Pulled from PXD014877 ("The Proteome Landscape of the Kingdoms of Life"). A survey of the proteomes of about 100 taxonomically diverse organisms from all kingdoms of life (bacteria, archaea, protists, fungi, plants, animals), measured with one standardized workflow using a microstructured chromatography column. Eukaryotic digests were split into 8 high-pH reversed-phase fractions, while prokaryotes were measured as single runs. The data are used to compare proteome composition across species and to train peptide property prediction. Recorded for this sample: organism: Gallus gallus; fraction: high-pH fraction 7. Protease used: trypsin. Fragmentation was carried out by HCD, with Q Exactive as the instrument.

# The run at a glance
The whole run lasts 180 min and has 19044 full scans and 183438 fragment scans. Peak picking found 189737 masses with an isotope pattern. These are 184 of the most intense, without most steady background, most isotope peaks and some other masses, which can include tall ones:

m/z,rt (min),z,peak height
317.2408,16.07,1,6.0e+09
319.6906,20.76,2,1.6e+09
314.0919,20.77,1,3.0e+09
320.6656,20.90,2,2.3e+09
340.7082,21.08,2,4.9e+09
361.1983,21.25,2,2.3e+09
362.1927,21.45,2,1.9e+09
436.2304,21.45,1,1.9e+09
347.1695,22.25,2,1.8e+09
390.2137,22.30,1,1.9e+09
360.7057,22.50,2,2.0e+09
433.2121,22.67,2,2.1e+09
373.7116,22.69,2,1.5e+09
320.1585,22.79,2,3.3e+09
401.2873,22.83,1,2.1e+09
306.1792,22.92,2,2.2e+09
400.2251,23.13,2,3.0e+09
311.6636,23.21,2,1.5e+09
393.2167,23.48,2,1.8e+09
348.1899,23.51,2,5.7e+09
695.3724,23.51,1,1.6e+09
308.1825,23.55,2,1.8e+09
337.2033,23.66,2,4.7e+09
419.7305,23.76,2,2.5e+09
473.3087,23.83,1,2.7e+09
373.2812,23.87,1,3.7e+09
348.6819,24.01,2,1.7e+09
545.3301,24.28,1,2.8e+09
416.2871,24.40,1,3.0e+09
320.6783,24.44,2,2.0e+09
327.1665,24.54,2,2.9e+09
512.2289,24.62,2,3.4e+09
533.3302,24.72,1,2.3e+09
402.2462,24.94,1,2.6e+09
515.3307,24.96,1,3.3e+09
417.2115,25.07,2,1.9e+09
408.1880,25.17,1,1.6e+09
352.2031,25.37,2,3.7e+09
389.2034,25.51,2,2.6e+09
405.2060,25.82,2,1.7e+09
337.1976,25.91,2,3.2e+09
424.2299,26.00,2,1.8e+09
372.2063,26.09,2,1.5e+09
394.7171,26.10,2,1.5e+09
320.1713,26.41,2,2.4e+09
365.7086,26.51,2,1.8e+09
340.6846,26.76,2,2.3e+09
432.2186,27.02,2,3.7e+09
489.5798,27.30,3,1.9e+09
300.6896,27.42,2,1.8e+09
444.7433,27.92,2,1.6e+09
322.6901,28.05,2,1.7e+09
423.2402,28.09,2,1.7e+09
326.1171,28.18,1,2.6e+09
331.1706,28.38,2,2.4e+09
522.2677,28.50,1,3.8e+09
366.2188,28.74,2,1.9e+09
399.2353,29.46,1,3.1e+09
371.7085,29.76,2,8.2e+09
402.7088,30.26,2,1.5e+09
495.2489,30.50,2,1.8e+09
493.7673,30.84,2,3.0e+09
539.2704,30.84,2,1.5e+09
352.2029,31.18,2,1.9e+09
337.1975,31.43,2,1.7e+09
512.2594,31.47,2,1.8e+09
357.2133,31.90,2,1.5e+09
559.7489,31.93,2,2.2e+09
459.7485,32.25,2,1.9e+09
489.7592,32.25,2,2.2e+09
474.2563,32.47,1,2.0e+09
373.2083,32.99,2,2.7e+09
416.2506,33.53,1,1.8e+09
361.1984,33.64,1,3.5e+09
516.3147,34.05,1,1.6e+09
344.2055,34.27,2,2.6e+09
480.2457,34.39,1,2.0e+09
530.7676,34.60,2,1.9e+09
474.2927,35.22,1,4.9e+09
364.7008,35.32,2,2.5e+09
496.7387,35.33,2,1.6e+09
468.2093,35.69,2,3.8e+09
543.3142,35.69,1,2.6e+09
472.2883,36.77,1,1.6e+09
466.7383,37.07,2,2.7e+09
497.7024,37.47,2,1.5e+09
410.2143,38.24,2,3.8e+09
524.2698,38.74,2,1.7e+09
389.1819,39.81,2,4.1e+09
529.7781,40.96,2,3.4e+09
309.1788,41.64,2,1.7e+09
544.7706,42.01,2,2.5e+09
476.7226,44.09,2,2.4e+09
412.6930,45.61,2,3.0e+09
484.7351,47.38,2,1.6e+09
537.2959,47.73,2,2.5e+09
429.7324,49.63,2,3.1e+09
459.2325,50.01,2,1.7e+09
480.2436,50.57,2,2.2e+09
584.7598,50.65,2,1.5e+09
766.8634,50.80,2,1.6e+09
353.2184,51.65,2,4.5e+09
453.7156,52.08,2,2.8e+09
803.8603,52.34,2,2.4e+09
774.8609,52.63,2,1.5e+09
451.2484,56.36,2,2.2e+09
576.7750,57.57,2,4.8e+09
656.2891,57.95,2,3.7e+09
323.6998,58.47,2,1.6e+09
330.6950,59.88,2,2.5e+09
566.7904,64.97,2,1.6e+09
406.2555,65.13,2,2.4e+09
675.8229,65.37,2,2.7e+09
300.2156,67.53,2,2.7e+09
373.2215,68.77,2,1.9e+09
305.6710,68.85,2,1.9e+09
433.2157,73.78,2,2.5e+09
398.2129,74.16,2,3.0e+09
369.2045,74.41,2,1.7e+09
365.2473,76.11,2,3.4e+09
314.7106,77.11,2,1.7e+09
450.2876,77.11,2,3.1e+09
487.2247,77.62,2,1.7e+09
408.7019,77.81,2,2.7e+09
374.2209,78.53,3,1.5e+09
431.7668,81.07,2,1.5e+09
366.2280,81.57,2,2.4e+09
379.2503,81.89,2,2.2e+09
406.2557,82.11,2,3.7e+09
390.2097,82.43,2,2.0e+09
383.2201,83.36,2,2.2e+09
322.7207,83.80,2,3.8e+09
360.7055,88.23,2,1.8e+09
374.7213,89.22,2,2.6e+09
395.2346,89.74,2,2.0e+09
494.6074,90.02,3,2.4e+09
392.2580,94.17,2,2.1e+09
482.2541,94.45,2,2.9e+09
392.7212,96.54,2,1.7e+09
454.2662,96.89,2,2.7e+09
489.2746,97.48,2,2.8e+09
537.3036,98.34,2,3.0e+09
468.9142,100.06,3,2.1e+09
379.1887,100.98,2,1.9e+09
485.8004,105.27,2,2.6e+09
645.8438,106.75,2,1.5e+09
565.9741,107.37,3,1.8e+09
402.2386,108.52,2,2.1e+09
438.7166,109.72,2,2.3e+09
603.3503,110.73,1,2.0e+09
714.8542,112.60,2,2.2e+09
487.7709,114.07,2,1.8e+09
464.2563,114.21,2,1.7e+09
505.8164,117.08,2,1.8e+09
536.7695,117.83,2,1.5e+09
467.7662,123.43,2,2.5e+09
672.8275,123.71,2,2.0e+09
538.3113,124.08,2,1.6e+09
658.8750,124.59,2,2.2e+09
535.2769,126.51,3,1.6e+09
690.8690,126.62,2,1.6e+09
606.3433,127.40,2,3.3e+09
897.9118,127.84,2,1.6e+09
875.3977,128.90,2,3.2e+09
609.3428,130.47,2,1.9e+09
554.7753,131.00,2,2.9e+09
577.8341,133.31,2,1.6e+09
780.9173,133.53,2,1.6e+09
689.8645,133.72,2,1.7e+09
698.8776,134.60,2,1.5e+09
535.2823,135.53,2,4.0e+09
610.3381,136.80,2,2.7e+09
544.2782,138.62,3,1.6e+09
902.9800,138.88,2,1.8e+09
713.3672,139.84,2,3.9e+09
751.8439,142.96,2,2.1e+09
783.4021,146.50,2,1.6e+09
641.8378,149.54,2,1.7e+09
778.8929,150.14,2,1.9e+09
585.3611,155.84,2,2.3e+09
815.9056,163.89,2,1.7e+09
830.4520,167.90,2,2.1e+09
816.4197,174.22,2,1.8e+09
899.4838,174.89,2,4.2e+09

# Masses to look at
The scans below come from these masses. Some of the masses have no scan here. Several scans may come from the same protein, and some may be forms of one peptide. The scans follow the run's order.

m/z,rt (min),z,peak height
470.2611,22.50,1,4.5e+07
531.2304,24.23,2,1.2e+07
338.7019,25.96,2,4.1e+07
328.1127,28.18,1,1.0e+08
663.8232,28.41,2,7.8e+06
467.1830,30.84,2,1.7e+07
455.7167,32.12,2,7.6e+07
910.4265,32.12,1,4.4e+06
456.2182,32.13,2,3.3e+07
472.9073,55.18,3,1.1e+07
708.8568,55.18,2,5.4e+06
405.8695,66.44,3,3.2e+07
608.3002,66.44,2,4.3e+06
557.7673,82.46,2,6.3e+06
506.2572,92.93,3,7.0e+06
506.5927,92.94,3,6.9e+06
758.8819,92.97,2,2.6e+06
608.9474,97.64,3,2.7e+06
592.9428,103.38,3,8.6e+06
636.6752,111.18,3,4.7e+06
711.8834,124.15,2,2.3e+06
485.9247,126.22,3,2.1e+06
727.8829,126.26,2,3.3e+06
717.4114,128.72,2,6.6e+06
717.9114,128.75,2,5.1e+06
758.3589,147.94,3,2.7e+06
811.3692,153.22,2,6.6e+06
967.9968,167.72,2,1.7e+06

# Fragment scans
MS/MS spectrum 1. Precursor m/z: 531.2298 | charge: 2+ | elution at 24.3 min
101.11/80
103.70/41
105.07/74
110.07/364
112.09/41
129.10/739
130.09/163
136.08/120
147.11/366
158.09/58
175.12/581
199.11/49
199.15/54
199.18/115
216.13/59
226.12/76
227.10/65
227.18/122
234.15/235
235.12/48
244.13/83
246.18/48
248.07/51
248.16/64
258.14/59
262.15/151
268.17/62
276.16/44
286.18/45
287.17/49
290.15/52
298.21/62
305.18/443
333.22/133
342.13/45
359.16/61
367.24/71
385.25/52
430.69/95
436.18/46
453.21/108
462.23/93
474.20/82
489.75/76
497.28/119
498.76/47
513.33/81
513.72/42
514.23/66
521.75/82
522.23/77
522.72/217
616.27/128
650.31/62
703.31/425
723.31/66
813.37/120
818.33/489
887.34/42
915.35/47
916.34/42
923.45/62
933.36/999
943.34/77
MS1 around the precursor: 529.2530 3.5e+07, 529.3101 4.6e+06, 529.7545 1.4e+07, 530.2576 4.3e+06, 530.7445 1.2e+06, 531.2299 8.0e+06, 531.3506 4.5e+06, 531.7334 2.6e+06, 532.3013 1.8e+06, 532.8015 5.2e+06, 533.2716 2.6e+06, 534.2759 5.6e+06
Explained peaks: 175.12 y1 +R, 290.15 y2 +D, 453.21 y3 +Y, 616.27 y4 +Y, 703.31 y5 +S, 818.33 y6 +D, 933.36 y7 +D, 244.13 b2 +KD, 359.16 b3 +D, 887.34 b7, 158.09 y1-NH3, 436.18 y3-NH3, 915.35 y7-H2O, 916.34 y7-NH3, 226.12 b2-H2O, 227.10 b2-NH3, 342.13 b3-NH3, 101.11 a1, 216.13 a2, 522.23 precursor-H2O++, 522.72 precursor-NH3++, 112.09 immonium R-NH3, 136.08 immonium Y
Sequence: KDDSYYDR [99%]
Protein: Nuclear receptor coactivator 5 (NCOA5, A0A8V0YKC6)

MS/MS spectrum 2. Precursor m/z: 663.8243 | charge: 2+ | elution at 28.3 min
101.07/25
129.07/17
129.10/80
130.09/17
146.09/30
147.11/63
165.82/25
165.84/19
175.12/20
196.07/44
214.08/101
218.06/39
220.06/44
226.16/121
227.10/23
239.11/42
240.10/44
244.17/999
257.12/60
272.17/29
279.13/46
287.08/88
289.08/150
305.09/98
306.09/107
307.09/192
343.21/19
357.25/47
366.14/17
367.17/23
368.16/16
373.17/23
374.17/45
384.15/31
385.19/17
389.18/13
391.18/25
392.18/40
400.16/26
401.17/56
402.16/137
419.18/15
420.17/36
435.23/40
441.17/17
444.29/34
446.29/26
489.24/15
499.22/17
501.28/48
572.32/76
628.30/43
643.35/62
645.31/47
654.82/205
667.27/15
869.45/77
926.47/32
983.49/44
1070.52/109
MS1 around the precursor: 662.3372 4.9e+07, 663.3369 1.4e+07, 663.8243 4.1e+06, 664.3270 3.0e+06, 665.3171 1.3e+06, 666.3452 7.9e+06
Explained peaks: 175.12 y1 +R, 272.17 y2 +P, 343.21 y3 +A, 501.28 y5 +GT, 572.32 y6 +A, 643.35 y7 +A, 869.45 y9 +PE, 435.23 y9++, 926.47 y10 +G, 983.49 y11 +G, 1070.52 y12 +S, 257.12 b2 +QQ, 239.11 b2-H2O, 240.10 b2-NH3, 384.15 b4-NH3, 441.17 b5-NH3, 667.27 b7-NH3, 101.07 a1, 654.82 precursor-H2O++
Sequence: QQSGGPEAAGTAPR [99%]
Protein: FHF complex subunit HOOK interacting protein 1B (FHIP1B, A0A8V0XC00)

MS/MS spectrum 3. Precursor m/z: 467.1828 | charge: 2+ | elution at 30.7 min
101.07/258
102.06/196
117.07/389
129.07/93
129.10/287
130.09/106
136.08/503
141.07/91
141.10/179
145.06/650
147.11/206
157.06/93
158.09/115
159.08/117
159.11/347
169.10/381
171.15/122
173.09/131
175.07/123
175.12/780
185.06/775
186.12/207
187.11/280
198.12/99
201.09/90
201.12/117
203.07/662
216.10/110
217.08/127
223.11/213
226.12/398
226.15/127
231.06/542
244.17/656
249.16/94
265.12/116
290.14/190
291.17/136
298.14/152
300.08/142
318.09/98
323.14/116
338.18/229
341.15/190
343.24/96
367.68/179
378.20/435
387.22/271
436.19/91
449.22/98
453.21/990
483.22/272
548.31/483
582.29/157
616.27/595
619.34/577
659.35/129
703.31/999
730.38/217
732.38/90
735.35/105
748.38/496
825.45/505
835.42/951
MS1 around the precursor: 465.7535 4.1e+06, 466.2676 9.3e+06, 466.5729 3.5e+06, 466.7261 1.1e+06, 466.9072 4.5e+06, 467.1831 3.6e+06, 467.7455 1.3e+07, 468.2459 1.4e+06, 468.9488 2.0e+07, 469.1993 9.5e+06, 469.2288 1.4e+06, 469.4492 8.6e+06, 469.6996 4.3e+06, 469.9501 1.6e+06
Relative to scan 1, the neutral mass is about 128.09 Da lighter. Shared peaks include that scan's y1, y2, y3, y4 and y5. Shifted by that mass: scan 1's b3 to 231.06 (b2 here).
Explained peaks: 175.12 y1 +R, 290.14 y2 +D, 453.21 y3 +Y, 616.27 y4 +Y, 703.31 y5 +S, 231.06 b2 +DD, 318.09 b3 +S, 158.09 y1-NH3, 436.19 y3-NH3, 300.08 b3-H2O, 203.07 a2, 136.08 immonium Y
Sequence: DDSYYDR [98%]
Protein: Nuclear receptor coactivator 5 (NCOA5, A0A8V0YKC6)

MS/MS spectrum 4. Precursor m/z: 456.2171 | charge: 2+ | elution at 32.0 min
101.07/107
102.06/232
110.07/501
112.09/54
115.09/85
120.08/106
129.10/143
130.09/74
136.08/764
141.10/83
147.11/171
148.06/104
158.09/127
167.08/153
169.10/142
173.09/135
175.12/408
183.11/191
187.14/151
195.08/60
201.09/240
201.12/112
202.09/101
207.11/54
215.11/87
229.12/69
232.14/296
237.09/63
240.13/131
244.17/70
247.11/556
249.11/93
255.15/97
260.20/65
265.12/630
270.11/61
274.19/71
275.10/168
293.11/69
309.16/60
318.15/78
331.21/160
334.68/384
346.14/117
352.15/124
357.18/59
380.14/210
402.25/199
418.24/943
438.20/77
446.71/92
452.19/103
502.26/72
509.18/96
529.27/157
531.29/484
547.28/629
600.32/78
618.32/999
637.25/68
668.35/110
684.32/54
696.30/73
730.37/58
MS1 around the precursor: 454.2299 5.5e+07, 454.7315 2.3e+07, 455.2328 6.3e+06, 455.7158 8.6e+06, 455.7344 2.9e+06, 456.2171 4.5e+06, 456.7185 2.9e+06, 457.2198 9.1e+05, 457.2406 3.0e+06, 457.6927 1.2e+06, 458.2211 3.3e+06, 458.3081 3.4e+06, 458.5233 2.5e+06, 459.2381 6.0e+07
Explained peaks: 175.12 y1 +R, 232.14 y2 +G, 331.21 y3 +V, 418.24 y4 +S, 547.28 y5 +E, 618.32 y6 +A, 293.11 b2 +EY, 158.09 y1-NH3, 215.11 y2-NH3, 529.27 y5-H2O, 275.10 b2-H2O, 346.14 b3-H2O, 102.06 a1, 265.12 a2, 446.71 precursor-H2O++, 173.09 AE-CO internal, 201.09 AE internal, 112.09 immonium R-NH3, 136.08 immonium Y
Sequence: EYAESVGR picked at isotope +1 [99%]
Protein: Nuclear receptor coactivator 5 (NCOA5, A0A8V0YKC6)

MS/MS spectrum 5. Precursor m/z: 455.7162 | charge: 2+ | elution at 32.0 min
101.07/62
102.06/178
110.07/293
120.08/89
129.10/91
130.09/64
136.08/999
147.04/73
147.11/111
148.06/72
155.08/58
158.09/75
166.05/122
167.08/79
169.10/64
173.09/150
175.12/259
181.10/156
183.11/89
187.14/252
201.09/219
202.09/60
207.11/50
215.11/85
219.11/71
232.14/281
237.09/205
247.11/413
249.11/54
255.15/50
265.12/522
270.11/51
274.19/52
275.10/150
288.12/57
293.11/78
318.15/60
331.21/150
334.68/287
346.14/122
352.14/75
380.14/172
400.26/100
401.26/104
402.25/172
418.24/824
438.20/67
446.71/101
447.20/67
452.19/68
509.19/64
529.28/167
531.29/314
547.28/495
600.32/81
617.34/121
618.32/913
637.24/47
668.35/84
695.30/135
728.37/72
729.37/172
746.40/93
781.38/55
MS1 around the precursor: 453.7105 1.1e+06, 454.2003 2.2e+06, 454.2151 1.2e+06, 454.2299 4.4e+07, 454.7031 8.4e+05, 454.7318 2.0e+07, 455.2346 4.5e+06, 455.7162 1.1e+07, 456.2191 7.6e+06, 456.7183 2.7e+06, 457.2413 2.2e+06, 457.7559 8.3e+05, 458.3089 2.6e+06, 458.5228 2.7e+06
Explained peaks: 175.12 y1 +R, 232.14 y2 +G, 331.21 y3 +V, 418.24 y4 +S, 547.28 y5 +E, 618.32 y6 +A, 781.38 y7 +Y, 293.11 b2 +EY, 158.09 y1-NH3, 215.11 y2-NH3, 529.28 y5-H2O, 600.32 y6-H2O, 275.10 b2-H2O, 346.14 b3-H2O, 102.06 a1, 265.12 a2, 446.71 precursor-H2O++, 447.20 precursor-NH3++, 173.09 AE-CO internal, 201.09 AE internal, 270.11 AES-H2O internal, 288.12 AES internal, 136.08 immonium Y
Sequence: EYAESVGR [99%]
Protein: Nuclear receptor coactivator 5 (NCOA5, A0A8V0YKC6)

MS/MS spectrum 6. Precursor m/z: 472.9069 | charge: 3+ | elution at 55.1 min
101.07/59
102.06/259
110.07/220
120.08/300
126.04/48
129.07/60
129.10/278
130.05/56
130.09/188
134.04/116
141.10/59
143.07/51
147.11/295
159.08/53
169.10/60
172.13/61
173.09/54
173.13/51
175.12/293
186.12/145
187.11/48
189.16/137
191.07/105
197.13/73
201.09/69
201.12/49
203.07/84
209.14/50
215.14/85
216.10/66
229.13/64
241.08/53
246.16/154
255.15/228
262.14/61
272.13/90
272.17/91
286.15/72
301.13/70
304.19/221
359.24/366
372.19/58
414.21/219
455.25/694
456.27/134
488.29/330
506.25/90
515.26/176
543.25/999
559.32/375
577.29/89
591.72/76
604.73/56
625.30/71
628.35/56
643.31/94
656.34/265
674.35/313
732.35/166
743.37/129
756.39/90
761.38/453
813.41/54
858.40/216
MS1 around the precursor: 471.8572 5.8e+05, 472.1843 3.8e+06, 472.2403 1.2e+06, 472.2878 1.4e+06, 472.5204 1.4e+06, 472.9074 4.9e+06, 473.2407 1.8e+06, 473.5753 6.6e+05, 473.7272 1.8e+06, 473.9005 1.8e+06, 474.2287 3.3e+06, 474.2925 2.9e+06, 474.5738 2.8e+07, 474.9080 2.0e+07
Explained peaks: 175.12 y1 +R, 246.16 y2 +A, 359.24 y3 +I, 488.29 y4 +E, 559.32 y5 +A, 674.35 y6 +D, 761.38 y7 +S, 286.15 b2 +RE, 414.21 b3 +Q, 543.25 b4 +E, 272.13 b4++, 656.34 b5 +L, 743.37 b6 +S, 372.19 b6++, 858.40 b7 +D, 229.13 y2-NH3, 515.26 a4, 628.35 a5, 173.09 AE-CO internal, 173.13 LS-CO internal, 201.09 AE internal, 201.12 LS internal, 203.07 SD internal, 101.07 immonium Q, 102.06 immonium E
Sequence: REQELSDAEIAR [99%]
Protein: Coiled-coil domain-containing protein 50 (CCDC50, Q5ZM86)

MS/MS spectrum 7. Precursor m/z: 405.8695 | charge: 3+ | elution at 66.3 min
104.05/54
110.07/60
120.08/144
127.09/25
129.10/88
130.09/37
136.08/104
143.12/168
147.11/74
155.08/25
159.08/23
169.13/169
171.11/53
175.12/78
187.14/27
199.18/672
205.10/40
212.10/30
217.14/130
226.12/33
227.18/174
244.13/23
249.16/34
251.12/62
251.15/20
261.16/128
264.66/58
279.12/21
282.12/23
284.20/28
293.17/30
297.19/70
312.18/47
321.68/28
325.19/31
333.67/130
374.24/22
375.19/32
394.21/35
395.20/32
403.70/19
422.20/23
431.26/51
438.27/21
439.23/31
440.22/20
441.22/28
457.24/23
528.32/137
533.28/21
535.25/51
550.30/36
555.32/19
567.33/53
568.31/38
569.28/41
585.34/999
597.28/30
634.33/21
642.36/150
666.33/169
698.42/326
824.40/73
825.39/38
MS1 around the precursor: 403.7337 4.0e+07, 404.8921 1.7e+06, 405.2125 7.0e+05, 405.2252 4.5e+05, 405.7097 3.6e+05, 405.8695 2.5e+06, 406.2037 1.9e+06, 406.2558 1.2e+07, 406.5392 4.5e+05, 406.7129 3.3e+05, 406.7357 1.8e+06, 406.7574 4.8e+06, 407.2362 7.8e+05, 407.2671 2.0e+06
Explained peaks: 175.12 y1 +R, 312.18 y2 +H, 441.22 y3 +E, 569.28 y4 +Q, 666.33 y5 +P, 333.67 y5++, 824.40 y7 +GT, 375.19 y6-H2O++, 403.70 y7-H2O++, 217.14 a2, 104.05 immonium M, 110.07 immonium H, 120.08 immonium F
Sequence: IMFGTPQEHR [90%]
Protein: Nuclear receptor coactivator 5 (NCOA5, A0A8V0YKC6)

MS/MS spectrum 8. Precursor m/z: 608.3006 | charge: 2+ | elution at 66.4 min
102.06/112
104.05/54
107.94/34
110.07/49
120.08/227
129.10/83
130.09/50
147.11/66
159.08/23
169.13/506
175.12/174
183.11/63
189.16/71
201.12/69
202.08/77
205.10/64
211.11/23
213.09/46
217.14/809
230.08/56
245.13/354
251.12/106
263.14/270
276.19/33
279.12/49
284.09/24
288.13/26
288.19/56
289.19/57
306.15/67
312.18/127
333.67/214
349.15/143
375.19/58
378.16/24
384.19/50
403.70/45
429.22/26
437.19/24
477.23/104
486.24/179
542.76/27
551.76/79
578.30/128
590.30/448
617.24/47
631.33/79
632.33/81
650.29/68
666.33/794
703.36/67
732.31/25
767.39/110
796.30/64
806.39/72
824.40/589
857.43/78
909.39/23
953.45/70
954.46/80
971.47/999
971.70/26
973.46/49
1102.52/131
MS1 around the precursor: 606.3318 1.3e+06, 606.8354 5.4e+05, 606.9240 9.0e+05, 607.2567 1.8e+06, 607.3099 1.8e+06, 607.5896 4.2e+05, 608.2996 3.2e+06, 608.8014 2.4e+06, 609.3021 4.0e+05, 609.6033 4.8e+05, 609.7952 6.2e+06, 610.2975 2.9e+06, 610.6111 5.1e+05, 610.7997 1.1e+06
The same neutral mass as scan 7, at another charge and at about the same time. Shared peaks include scan 7's y1, y2, y5, y5++ and y7.
Explained peaks: 175.12 y1 +R, 312.18 y2 +H, 666.33 y5 +PQE, 333.67 y5++, 767.39 y6 +T, 384.19 y6++, 824.40 y7 +G, 971.47 y8 +F, 486.24 y8++, 1102.52 y9 +M, 551.76 y9++, 245.13 b2 +IM, 375.19 y6-H2O++, 806.39 y7-H2O, 403.70 y7-H2O++, 953.45 y8-H2O, 477.23 y8-H2O++, 542.76 y9-H2O++, 217.14 a2, 159.08 GT internal, 205.10 FG internal, 251.12 MF-CO internal, 279.12 MF internal, 288.13 FGT-H2O internal, 306.15 FGT internal, 437.19 MFGT internal, 102.06 immonium E, 104.05 immonium M, 110.07 immonium H, 120.08 immonium F, 954.46 y8-H2O isotope
Sequence: IMFGTPQEHR [99%]
Protein: Nuclear receptor coactivator 5 (NCOA5, A0A8V0YKC6)

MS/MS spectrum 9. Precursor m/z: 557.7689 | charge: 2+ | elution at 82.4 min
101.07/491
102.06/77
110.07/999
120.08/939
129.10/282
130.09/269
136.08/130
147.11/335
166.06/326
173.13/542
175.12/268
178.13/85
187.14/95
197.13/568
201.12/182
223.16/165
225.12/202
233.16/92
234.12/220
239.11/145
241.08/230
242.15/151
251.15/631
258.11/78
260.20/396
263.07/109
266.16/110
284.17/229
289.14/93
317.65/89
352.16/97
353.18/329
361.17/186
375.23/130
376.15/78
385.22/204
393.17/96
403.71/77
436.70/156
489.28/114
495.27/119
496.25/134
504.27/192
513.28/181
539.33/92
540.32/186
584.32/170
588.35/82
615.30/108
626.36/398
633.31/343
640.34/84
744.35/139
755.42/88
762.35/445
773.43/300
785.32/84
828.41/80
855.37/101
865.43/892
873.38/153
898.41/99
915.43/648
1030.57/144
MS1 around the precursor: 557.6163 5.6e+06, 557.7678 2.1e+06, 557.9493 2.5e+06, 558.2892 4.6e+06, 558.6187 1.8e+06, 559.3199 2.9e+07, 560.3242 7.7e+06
Explained peaks: 147.11 y1 +K, 260.20 y2 +L, 375.23 y3 +D, 504.27 y4 +E, 633.31 y5 +E, 762.35 y6 +E, 873.38 y7 +Q[Ammonia-loss], 242.15 b2 +QL, 353.18 b3 +Q[Ammonia-loss], 129.10 y1-H2O, 130.09 y1-NH3, 615.30 y5-H2O, 744.35 y6-H2O, 855.37 y7-H2O, 225.12 b2-NH3, 101.07 a1, 102.06 immonium E
Sequence: QLQ[Ammonia-loss]EEEDLK [90%]
Protein: Coiled-coil domain-containing protein 50 (CCDC50, Q5ZM86)

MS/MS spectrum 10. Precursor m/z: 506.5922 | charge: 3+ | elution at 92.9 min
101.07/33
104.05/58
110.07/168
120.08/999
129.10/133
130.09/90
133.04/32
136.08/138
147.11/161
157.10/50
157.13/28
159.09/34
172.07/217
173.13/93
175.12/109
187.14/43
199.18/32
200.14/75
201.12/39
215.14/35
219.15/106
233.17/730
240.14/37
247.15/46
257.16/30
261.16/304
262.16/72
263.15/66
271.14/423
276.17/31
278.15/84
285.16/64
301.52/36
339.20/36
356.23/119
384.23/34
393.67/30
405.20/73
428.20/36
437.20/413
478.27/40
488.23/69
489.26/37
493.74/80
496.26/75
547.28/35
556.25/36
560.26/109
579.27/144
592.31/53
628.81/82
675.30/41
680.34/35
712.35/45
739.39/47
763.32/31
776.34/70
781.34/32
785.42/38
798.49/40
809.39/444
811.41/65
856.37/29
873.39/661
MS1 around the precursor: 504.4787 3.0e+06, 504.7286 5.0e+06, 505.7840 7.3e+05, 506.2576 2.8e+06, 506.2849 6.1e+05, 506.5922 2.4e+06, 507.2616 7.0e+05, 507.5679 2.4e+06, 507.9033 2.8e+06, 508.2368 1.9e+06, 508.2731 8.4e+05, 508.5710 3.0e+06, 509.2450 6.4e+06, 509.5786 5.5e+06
Explained peaks: 175.12 y1 +R, 276.17 y2 +T, 560.26 y4 +HM[Oxidation], 675.30 y5 +D, 776.34 y6 +T, 873.39 y7 +P, 437.20 y7++, 493.74 y8++ +L, 579.27 y10++ +GN, 628.81 y11++ +V, 261.16 b2 +LF, 405.20 y3-H2O, 496.26 y4-CH4SO, 809.39 y7-CH4SO, 856.37 y7-NH3, 428.20 y7-H2O++, 233.17 a2, 129.10 VG-CO internal, 157.10 VG internal, 172.07 GN internal, 219.15 FV-CO internal, 247.15 FV internal, 271.14 VGN internal, 285.16 GNL internal, 104.05 immonium M, 110.07 immonium H, 120.08 immonium F
Sequence: LFVGNLPTDHM[Oxidation]TR picked at isotope +1 [99%]
Protein: Nuclear receptor coactivator 5 (NCOA5, A0A8V0YKC6)

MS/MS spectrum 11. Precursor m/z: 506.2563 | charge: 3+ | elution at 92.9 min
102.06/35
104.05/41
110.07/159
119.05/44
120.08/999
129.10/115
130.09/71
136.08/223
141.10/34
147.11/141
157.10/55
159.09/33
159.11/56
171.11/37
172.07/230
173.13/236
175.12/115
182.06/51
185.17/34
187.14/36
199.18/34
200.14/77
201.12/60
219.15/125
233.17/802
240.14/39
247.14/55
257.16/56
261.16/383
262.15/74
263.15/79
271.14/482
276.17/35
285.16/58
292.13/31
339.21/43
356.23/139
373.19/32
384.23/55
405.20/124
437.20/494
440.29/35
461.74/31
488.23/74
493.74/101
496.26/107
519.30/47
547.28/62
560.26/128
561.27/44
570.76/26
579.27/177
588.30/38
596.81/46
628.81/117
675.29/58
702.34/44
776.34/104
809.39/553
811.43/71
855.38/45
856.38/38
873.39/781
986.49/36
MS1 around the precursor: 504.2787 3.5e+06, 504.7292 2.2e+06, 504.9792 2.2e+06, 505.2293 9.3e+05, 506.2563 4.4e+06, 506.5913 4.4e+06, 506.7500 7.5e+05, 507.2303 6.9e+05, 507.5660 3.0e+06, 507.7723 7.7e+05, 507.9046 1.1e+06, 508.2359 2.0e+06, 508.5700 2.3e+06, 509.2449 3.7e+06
Explained peaks: 175.12 y1 +R, 276.17 y2 +T, 560.26 y4 +HM[Oxidation], 675.29 y5 +D, 776.34 y6 +T, 873.39 y7 +P, 437.20 y7++, 986.49 y8 +L, 493.74 y8++, 579.27 y10++ +GN, 628.81 y11++ +V, 702.34 y12++ +F, 261.16 b2 +LF, 496.26 y4-CH4SO, 809.39 y7-CH4SO, 855.38 y7-H2O, 405.20 y7-CH4SO++, 461.74 y8-CH4SO++, 547.28 y10-CH4SO++, 570.76 y10-NH3++, 596.81 y11-CH4SO++, 233.17 a2, 129.10 VG-CO internal, 157.10 VG internal, 172.07 GN internal, 219.15 FV-CO internal, 247.14 FV internal, 271.14 VGN internal, 285.16 GNL internal, 384.23 VGNL internal, 104.05 immonium M, 110.07 immonium H, 120.08 immonium F
Sequence: LFVGNLPTDHM[Oxidation]TR [99%]
Protein: Nuclear receptor coactivator 5 (NCOA5, A0A8V0YKC6)

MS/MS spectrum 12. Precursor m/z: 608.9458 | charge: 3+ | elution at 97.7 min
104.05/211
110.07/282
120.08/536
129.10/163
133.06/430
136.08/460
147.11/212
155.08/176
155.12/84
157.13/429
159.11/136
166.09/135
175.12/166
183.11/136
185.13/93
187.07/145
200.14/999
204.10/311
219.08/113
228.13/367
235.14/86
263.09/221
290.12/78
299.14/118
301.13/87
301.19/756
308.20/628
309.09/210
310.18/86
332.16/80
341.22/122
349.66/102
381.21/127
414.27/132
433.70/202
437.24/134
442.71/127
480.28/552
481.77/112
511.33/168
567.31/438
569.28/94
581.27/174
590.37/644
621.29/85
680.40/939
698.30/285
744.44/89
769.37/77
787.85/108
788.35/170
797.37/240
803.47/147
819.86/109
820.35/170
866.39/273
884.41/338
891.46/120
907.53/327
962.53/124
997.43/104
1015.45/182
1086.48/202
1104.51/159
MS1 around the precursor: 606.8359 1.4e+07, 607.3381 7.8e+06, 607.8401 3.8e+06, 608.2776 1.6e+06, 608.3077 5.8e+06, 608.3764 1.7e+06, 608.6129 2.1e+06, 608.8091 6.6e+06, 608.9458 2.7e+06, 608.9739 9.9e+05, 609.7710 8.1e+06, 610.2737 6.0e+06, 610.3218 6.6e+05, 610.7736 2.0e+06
Explained peaks: 175.12 y1 +R, 581.27 y4 +QYD, 884.41 y7 +GFV, 1104.51 y9 +GY, 621.29 y10++ +H, 819.86 y13++ +SM[Oxidation]Y, 185.13 b2 +AL, 332.16 y5-NH3++, 1086.48 y9-H2O, 787.85 y13-CH4SO++, 157.13 a2, 104.05 immonium M, 110.07 immonium H, 120.08 immonium F, 136.08 immonium Y, 788.35 y13-CH4SO++ isotope
Sequence: ALSM[Oxidation]YHGYGFVQYDR picked at isotope +2 [45%]
Protein: Nuclear receptor coactivator 5 (NCOA5, A0A8V0YKC6), if the peptide is right

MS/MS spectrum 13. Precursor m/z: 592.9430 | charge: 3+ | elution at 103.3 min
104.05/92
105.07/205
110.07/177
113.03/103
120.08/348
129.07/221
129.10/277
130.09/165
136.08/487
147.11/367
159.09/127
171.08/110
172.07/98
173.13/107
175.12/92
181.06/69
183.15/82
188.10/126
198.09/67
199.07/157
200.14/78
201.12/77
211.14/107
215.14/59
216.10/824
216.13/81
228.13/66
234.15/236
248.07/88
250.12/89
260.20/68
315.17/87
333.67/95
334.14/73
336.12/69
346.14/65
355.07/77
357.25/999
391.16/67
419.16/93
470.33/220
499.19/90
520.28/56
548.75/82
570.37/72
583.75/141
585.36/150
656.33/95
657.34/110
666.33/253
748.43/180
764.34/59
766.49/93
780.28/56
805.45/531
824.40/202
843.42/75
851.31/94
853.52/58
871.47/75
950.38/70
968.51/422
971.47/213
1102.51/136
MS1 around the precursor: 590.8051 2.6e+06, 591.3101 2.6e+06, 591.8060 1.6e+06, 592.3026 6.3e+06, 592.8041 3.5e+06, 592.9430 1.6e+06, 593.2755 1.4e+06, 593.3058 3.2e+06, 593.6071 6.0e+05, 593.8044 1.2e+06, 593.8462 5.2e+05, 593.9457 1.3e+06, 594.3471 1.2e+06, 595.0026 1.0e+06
Compared with scan 7, this peptide measures about 561.22 Da heavier. Shared peaks include that scan's y1, y5, y5++ and y7.
Explained peaks: 175.12 y1 +R, 666.33 y5, 333.67 y5++, 824.40 y7 +GT, 971.47 y8 +F, 1102.51 y9 +M, 248.07 b2 +SC[Carbamidomethyl], 104.05 immonium M, 110.07 immonium H, 120.08 immonium F
Sequence: SC[Carbamidomethyl]TVNIMFGTPQEHR [90%]
Protein: Nuclear receptor coactivator 5 (NCOA5, A0A8V0YKC6)
Further peaks fit a co-eluting peptide: TNYGYDIPLK (2+), giving 147.11 y1, 216.10 b2, 260.20 y2, 357.25 y3, 470.33 y4, 585.36 y5, 748.43 y6, 805.45 y7, 968.51 y8

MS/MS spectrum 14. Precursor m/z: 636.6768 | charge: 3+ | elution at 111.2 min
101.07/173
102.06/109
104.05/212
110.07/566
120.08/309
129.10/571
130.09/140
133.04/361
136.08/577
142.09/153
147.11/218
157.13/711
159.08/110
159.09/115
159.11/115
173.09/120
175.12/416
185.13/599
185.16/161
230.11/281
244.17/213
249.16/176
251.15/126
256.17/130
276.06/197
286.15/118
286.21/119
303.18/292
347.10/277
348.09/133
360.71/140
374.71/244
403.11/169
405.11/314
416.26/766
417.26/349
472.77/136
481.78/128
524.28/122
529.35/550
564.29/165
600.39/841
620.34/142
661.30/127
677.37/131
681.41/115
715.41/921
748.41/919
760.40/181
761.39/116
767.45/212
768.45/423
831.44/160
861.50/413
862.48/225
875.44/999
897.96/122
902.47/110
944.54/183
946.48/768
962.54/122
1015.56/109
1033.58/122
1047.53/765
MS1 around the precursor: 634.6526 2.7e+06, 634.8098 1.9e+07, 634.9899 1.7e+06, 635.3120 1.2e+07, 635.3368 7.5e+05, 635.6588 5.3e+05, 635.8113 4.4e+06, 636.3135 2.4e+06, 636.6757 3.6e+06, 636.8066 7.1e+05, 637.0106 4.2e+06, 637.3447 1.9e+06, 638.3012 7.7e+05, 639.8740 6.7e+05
Explained peaks: 175.12 y1 +R, 564.29 y4 +EM[Oxidation]L, 677.37 y5 +L, 748.41 y6 +A, 374.71 y6++, 962.54 y8 +IT, 481.78 y8++, 1033.58 y9 +A, 875.44 b7, 946.48 b8 +A, 831.44 y7-H2O, 944.54 y8-H2O, 472.77 y8-H2O++, 1015.56 y9-H2O, 102.06 immonium E, 104.05 immonium M, 110.07 immonium H, 120.08 immonium F, 136.08 immonium Y
Sequence: HNYLTVFAITALEM[Oxidation]LR [30%]
Protein: EXS domain-containing protein (LOC123164701, A0A3B6TN00, Triticum aestivum), if the peptide is right

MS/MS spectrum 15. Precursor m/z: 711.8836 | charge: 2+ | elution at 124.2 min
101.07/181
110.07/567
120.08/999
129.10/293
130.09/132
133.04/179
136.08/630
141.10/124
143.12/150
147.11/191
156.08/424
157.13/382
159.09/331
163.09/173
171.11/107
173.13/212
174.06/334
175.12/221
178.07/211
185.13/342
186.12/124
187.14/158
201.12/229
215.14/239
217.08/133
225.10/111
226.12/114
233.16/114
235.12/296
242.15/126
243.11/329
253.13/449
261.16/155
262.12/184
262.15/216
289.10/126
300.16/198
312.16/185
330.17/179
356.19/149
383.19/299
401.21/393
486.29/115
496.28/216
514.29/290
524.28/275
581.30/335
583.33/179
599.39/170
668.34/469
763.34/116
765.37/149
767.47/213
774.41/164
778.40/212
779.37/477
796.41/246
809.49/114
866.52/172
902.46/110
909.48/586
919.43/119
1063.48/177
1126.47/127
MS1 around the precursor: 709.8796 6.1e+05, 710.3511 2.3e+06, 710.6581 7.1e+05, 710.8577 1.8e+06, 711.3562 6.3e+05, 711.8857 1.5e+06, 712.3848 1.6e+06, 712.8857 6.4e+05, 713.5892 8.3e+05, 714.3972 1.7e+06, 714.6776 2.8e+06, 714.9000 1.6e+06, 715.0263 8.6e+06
Explained peaks: 156.08 y1 +H, 243.11 y2 +S, 356.19 y3 +L, 524.28 y5 +PA, 581.30 y6 +G, 668.34 y7 +S, 909.48 y9 +IQ, 185.13 b2 +AL, 300.16 b3 +D, 401.21 b4 +T, 514.29 b5 +L, 225.10 y2-H2O, 779.37 y8-NH3, 383.19 b4-H2O, 496.28 b5-H2O, 157.13 a2, 486.29 a5, 173.13 LS-CO internal, 187.14 TL-CO internal, 201.12 LS internal, 215.14 TL internal, 217.08 DT internal, 226.12 GPA internal, 242.15 IQ internal, 312.16 LDT-H2O internal, 330.17 LDT internal, 101.07 immonium Q, 110.07 immonium H
Sequence: ALDTLIQSGPALSH [99%]
Protein: Nuclear receptor coactivator 5 (NCOA5, A0A8V0YKC6)

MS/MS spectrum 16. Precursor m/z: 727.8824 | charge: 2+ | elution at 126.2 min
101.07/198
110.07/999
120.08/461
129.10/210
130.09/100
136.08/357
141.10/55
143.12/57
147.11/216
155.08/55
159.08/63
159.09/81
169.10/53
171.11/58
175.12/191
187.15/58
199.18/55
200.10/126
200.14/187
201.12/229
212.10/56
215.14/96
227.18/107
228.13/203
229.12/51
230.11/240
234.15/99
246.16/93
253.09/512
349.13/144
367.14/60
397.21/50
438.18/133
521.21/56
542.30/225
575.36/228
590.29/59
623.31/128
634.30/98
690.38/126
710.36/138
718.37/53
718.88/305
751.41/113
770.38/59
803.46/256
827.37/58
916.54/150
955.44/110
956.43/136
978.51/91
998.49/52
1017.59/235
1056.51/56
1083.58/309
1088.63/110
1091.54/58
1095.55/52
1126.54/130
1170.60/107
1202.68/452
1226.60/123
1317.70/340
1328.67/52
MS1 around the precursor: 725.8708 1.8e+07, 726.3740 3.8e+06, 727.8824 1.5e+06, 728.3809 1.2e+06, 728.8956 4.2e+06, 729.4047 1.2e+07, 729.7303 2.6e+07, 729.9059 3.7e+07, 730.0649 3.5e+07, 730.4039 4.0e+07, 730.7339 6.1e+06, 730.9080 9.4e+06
Explained peaks: 175.12 y1 +R, 575.36 y5, 690.38 y6 +D, 803.46 y7 +L, 916.54 y8 +I, 1017.59 y9 +T, 1088.63 y10 +A, 1202.68 y11 +N, 1317.70 y12 +D, 253.09 b2 +HD, 367.14 b3 +N, 438.18 b4 +A, 349.13 b3-H2O, 521.21 b5-H2O, 634.30 b6-H2O, 718.88 precursor-H2O++, 187.15 TI-CO internal, 199.18 IL-CO internal, 201.12 LD-CO internal, 215.14 TI internal, 227.18 IL internal, 229.12 LD internal, 110.07 immonium H
Sequence: HDNATILDTLVSR [99%]
Protein: FHF complex subunit HOOK interacting protein 1B (FHIP1B, A0A8V0XC00)

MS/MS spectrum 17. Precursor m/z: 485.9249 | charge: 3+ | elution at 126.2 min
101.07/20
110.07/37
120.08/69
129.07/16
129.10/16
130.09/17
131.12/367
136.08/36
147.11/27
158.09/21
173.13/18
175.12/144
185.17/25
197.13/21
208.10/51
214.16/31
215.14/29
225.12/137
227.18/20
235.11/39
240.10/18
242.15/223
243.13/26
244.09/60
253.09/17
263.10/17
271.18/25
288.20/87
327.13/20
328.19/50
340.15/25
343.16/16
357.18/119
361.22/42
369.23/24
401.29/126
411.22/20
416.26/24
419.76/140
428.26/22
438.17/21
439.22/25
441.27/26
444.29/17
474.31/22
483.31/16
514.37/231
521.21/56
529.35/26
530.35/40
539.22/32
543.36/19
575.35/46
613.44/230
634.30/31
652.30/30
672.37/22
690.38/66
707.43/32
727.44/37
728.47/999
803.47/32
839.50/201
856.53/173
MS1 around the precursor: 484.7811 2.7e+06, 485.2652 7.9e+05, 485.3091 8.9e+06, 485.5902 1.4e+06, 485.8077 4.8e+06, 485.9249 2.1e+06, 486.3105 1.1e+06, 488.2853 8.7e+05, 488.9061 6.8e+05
Explained peaks: 175.12 y1 +R, 361.22 y3 +VS, 474.31 y4 +L, 575.35 y5 +T, 690.38 y6 +D, 803.47 y7 +L, 253.09 b2 +HD, 438.17 b4 +NA, 539.22 b5 +T, 652.30 b6 +I, 158.09 y1-NH3, 672.37 y6-H2O, 521.21 b5-H2O, 634.30 b6-H2O, 110.07 immonium H
Sequence: HDNATILDTLVSR picked at isotope +1 [90%]
Protein: FHF complex subunit HOOK interacting protein 1B (FHIP1B, A0A8V0XC00)

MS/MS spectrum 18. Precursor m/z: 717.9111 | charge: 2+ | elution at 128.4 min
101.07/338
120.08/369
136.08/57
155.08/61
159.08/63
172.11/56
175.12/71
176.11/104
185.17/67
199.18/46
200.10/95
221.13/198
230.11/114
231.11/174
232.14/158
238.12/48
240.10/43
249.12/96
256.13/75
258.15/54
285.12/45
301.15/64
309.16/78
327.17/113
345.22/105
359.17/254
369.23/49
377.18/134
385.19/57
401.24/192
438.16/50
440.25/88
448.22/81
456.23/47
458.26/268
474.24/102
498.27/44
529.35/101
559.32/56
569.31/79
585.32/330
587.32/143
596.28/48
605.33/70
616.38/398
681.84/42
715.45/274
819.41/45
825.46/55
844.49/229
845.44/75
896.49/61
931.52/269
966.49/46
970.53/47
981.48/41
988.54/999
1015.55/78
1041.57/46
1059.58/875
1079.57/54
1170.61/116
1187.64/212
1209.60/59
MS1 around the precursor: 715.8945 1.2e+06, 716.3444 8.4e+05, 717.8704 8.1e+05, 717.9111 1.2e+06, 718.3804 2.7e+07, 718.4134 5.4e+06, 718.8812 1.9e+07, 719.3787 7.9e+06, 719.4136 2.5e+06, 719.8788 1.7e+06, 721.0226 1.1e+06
Explained peaks: 175.12 y1 +R, 369.23 y3 +PP, 825.46 y8, 896.49 y9 +A, 185.17 a2, 101.07 immonium Q
Sequence: VLDPLAQAVASPPR picked at isotope +1 [55%]
Protein: FHF complex subunit HOOK interacting protein 1B (FHIP1B, A0A8V0XC00), if the peptide is right

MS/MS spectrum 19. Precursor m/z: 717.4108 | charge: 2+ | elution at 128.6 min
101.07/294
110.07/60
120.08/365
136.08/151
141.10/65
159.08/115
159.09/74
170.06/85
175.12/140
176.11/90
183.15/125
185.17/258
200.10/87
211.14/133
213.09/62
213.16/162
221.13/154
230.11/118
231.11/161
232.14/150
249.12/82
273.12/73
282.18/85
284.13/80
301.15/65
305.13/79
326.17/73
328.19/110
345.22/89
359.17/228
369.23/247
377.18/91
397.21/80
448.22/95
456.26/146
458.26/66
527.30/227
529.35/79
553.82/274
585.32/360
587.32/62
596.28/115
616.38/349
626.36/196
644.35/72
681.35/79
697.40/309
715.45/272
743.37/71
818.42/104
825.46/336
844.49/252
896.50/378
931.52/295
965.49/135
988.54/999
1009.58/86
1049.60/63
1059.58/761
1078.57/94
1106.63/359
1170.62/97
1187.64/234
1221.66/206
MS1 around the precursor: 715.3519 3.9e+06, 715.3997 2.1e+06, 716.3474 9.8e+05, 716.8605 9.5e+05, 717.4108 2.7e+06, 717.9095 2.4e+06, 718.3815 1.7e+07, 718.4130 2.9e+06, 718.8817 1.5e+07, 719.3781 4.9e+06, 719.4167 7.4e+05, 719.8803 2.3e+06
Explained peaks: 175.12 y1 +R, 369.23 y3 +PP, 456.26 y4 +S, 527.30 y5 +A, 626.36 y6 +V, 697.40 y7 +A, 825.46 y8 +Q, 896.50 y9 +A, 1009.58 y10 +L, 1106.63 y11 +P, 553.82 y11++, 1221.66 y12 +D, 213.16 b2 +VL, 328.19 b3 +D, 185.17 a2, 282.18 PLA internal, 326.17 LDP internal, 397.21 DPLA internal, 101.07 immonium Q
Sequence: VLDPLAQAVASPPR [99%]
Protein: FHF complex subunit HOOK interacting protein 1B (FHIP1B, A0A8V0XC00)
Further peaks fit a co-eluting peptide: APDALFSSPPQFR (2+), giving 284.13 b3, 818.42 y7, 965.49 y8, 1078.57 y9

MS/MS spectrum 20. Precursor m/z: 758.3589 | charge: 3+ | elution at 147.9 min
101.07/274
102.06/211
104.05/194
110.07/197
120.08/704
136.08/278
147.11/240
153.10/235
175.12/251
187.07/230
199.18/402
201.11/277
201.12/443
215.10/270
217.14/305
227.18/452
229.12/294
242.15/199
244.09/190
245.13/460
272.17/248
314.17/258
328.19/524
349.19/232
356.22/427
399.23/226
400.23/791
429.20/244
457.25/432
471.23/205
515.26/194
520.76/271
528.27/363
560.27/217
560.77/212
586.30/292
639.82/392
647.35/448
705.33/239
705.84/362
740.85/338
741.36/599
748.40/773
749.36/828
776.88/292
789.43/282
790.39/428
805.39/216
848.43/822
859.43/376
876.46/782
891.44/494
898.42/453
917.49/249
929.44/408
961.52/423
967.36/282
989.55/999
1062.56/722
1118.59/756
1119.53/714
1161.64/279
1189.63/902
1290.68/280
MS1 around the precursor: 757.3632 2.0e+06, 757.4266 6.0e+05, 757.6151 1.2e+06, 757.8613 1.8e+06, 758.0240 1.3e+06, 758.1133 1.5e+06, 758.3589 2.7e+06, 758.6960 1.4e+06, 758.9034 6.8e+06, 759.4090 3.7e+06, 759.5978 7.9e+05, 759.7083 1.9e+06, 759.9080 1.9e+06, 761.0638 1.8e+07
Explained peaks: 147.11 y1 +K, 789.43 y8, 917.49 y9 +Q, 967.36 b9, 457.25 y5-NH3, 229.12 y5-NH3++, 102.06 a1, 101.07 immonium Q, 104.05 immonium M, 110.07 immonium H, 120.08 immonium F
Sequence: ETHNADSPDFQLQAMIQAAGK picked at isotope +1 [50%]
Protein: Chromodomain-helicase-DNA-binding protein 7 (CHD7, Q06A37), if the peptide is right

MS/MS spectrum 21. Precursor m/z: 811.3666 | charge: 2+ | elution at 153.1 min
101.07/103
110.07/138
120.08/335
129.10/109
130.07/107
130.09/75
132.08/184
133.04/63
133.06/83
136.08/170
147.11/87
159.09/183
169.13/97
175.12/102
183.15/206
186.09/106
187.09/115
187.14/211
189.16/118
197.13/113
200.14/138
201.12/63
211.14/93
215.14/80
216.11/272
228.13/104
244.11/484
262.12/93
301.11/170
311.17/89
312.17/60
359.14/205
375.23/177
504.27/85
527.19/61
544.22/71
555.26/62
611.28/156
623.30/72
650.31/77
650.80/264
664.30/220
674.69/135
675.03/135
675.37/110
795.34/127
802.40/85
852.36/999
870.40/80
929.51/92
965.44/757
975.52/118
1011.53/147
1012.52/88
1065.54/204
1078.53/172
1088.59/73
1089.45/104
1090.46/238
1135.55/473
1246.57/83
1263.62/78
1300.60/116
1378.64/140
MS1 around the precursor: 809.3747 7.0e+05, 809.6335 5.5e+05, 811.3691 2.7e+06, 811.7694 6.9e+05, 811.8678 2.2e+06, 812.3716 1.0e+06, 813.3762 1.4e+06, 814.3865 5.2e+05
Explained peaks: 147.11 y1 +K, 504.27 y4 +IDE, 664.30 y5 +C[Carbamidomethyl], 795.34 y6 +M, 852.36 y7 +G, 965.44 y8 +L, 1078.53 y9 +L, 1135.55 y10 +G, 1263.62 y11 +Q, 1378.64 y12 +D, 244.11 b2 +GW, 359.14 b3 +D, 544.22 b5 +QG, 129.10 y1-H2O, 130.09 y1-NH3, 1246.57 y11-NH3, 623.30 y11-H2O++, 527.19 b5-NH3, 216.11 a2, 186.09 QG internal, 301.11 DQG internal, 101.07 immonium Q, 133.04 immonium C(cam), 159.09 immonium W
Sequence: GWDQGLLGMC[Carbamidomethyl]IDEK [90%]
Protein: peptidylprolyl isomerase (A0A3B6EPG8, Triticum aestivum)

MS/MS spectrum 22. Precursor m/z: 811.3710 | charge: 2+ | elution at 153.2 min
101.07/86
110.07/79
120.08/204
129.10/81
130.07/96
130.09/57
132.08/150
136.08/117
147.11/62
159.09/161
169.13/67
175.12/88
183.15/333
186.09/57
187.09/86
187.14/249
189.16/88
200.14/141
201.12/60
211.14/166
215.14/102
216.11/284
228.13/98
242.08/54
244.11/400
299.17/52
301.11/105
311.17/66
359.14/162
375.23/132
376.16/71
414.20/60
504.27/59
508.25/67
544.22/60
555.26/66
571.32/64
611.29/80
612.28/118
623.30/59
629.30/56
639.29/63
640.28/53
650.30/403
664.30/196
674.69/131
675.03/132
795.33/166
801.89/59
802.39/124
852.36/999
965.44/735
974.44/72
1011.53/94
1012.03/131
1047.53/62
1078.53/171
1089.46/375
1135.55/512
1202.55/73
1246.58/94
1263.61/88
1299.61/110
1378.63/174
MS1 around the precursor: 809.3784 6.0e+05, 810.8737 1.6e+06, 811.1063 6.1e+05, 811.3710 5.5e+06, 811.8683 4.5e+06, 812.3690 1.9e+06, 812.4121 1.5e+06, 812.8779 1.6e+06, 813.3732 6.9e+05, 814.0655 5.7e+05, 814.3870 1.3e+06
Same precursor as scan 21 and at about the same time. Recurring here: scan 21's y5, y6, y7, y8, y9, y10, y11 and y12.
Explained peaks: 147.11 y1 +K, 504.27 y4 +IDE, 664.30 y5 +C[Carbamidomethyl], 795.33 y6 +M, 852.36 y7 +G, 965.44 y8 +L, 1078.53 y9 +L, 1135.55 y10 +G, 1263.61 y11 +Q, 1378.63 y12 +D, 244.11 b2 +GW, 359.14 b3 +D, 544.22 b5 +QG, 129.10 y1-H2O, 130.09 y1-NH3, 1246.58 y11-NH3, 623.30 y11-H2O++, 639.29 b6-H2O, 216.11 a2, 186.09 QG internal, 299.17 QGL internal, 301.11 DQG internal, 414.20 DQGL internal, 101.07 immonium Q, 159.09 immonium W
Sequence: GWDQGLLGMC[Carbamidomethyl]IDEK [99%]
Protein: peptidylprolyl isomerase (A0A3B6EPG8, Triticum aestivum)

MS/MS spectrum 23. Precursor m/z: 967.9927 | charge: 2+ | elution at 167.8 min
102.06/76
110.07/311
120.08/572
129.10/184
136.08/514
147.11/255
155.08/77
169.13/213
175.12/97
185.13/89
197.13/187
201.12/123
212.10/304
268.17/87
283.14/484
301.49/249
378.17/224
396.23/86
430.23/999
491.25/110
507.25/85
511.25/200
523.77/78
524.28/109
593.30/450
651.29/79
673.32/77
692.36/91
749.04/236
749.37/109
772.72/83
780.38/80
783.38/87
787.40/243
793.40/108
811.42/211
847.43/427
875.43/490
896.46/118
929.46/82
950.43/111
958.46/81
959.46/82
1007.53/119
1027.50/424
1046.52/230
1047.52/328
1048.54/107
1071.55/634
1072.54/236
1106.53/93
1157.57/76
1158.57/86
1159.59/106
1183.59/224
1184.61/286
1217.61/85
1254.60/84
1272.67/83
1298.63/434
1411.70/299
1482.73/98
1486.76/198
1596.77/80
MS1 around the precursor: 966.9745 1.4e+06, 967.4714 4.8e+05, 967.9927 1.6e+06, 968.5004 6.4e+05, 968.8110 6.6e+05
Explained peaks: 147.11 y1 +K, 430.23 y4 +PGE, 593.30 y5 +Y, 692.36 y6 +V, 793.40 y7 +T, 1027.50 y9 +SF, 1183.59 y11 +GV, 1298.63 y12 +D, 1411.70 y13 +L, 1482.73 y14 +A, 1596.77 y15 +N, 847.43 y16++ +P, 524.28 b6, 129.10 y1-H2O, 507.25 b6-NH3, 268.17 GLP internal, 283.14 PNA internal, 511.25 FTVY internal, 102.06 immonium E, 120.08 immonium F, 136.08 immonium Y
Sequence: AGLPNALDGVSFTVYPGEK [99%]
Protein: ATP-binding cassette sub-family C member 10 (ABCC10, A0A8V0Y1C2)

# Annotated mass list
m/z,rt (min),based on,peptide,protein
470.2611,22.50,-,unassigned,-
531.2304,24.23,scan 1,KDDSYYDR,NCOA5
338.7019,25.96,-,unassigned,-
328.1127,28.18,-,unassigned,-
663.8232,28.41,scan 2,QQSGGPEAAGTAPR,FHIP1B
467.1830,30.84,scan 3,DDSYYDR,NCOA5
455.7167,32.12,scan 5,EYAESVGR,NCOA5
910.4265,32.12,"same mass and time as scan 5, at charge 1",EYAESVGR,NCOA5
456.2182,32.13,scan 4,EYAESVGR picked at isotope +1,NCOA5
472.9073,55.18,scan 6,REQELSDAEIAR,CCDC50
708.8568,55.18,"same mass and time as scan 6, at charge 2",REQELSDAEIAR,CCDC50
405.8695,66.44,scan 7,IMFGTPQEHR,NCOA5
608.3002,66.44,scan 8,IMFGTPQEHR,NCOA5
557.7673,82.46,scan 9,QLQ[Ammonia-loss]EEEDLK,CCDC50
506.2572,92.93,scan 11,LFVGNLPTDHM[Oxidation]TR,NCOA5
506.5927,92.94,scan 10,LFVGNLPTDHM[Oxidation]TR picked at isotope +1,NCOA5
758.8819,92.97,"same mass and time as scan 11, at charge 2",LFVGNLPTDHM[Oxidation]TR,NCOA5
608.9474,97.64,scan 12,ALSM[Oxidation]YHGYGFVQYDR picked at isotope +2 (only a guess),"NCOA5, if the peptide is right"
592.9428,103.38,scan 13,SC[Carbamidomethyl]TVNIMFGTPQEHR,NCOA5
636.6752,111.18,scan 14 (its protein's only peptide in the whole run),HNYLTVFAITALEM[Oxidation]LR (only a guess),"EXS domain-containing protein (A0A3B6TN00), if the peptide is right (rests on one peptide)"
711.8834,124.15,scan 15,ALDTLIQSGPALSH,NCOA5
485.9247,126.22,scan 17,HDNATILDTLVSR picked at isotope +1,FHIP1B
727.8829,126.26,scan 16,HDNATILDTLVSR,FHIP1B
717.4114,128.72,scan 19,VLDPLAQAVASPPR,FHIP1B
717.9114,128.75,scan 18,VLDPLAQAVASPPR picked at isotope +1 (uncertain),"FHIP1B, if the peptide is right"
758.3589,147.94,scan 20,ETHNADSPDFQLQAMIQAAGK picked at isotope +1 (uncertain),"CHD7, if the peptide is right"
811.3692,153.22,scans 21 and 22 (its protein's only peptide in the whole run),GWDQGLLGMC[Carbamidomethyl]IDEK,peptidylprolyl isomerase (A0A3B6EPG8) (rests on one peptide)
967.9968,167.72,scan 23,AGLPNALDGVSFTVYPGEK,ABCC10

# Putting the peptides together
- Scans 1, 3, 4, 5, 7, 8, 10, 11, 13 and 15: 7 peptides of Nuclear receptor coactivator 5 (NCOA5, A0A8V0YKC6). These scans cover residues 60-72, 292-299, 356-363, 410-424 and 708-721 of its 747 residues. Scan 12 may belong here too.
- Scans 2, 16, 17 and 19: 3 peptides of FHF complex subunit HOOK interacting protein 1B (FHIP1B, A0A8V0XC00). These scans cover residues 511-523, 642-655 and 896-909 of its 1169 residues. Scan 18 may belong here too.
- Scans 6 and 9: 2 peptides of Coiled-coil domain-containing protein 50 (CCDC50, Q5ZM86). These scans cover residues 61-69 and 167-178 of its 301 residues.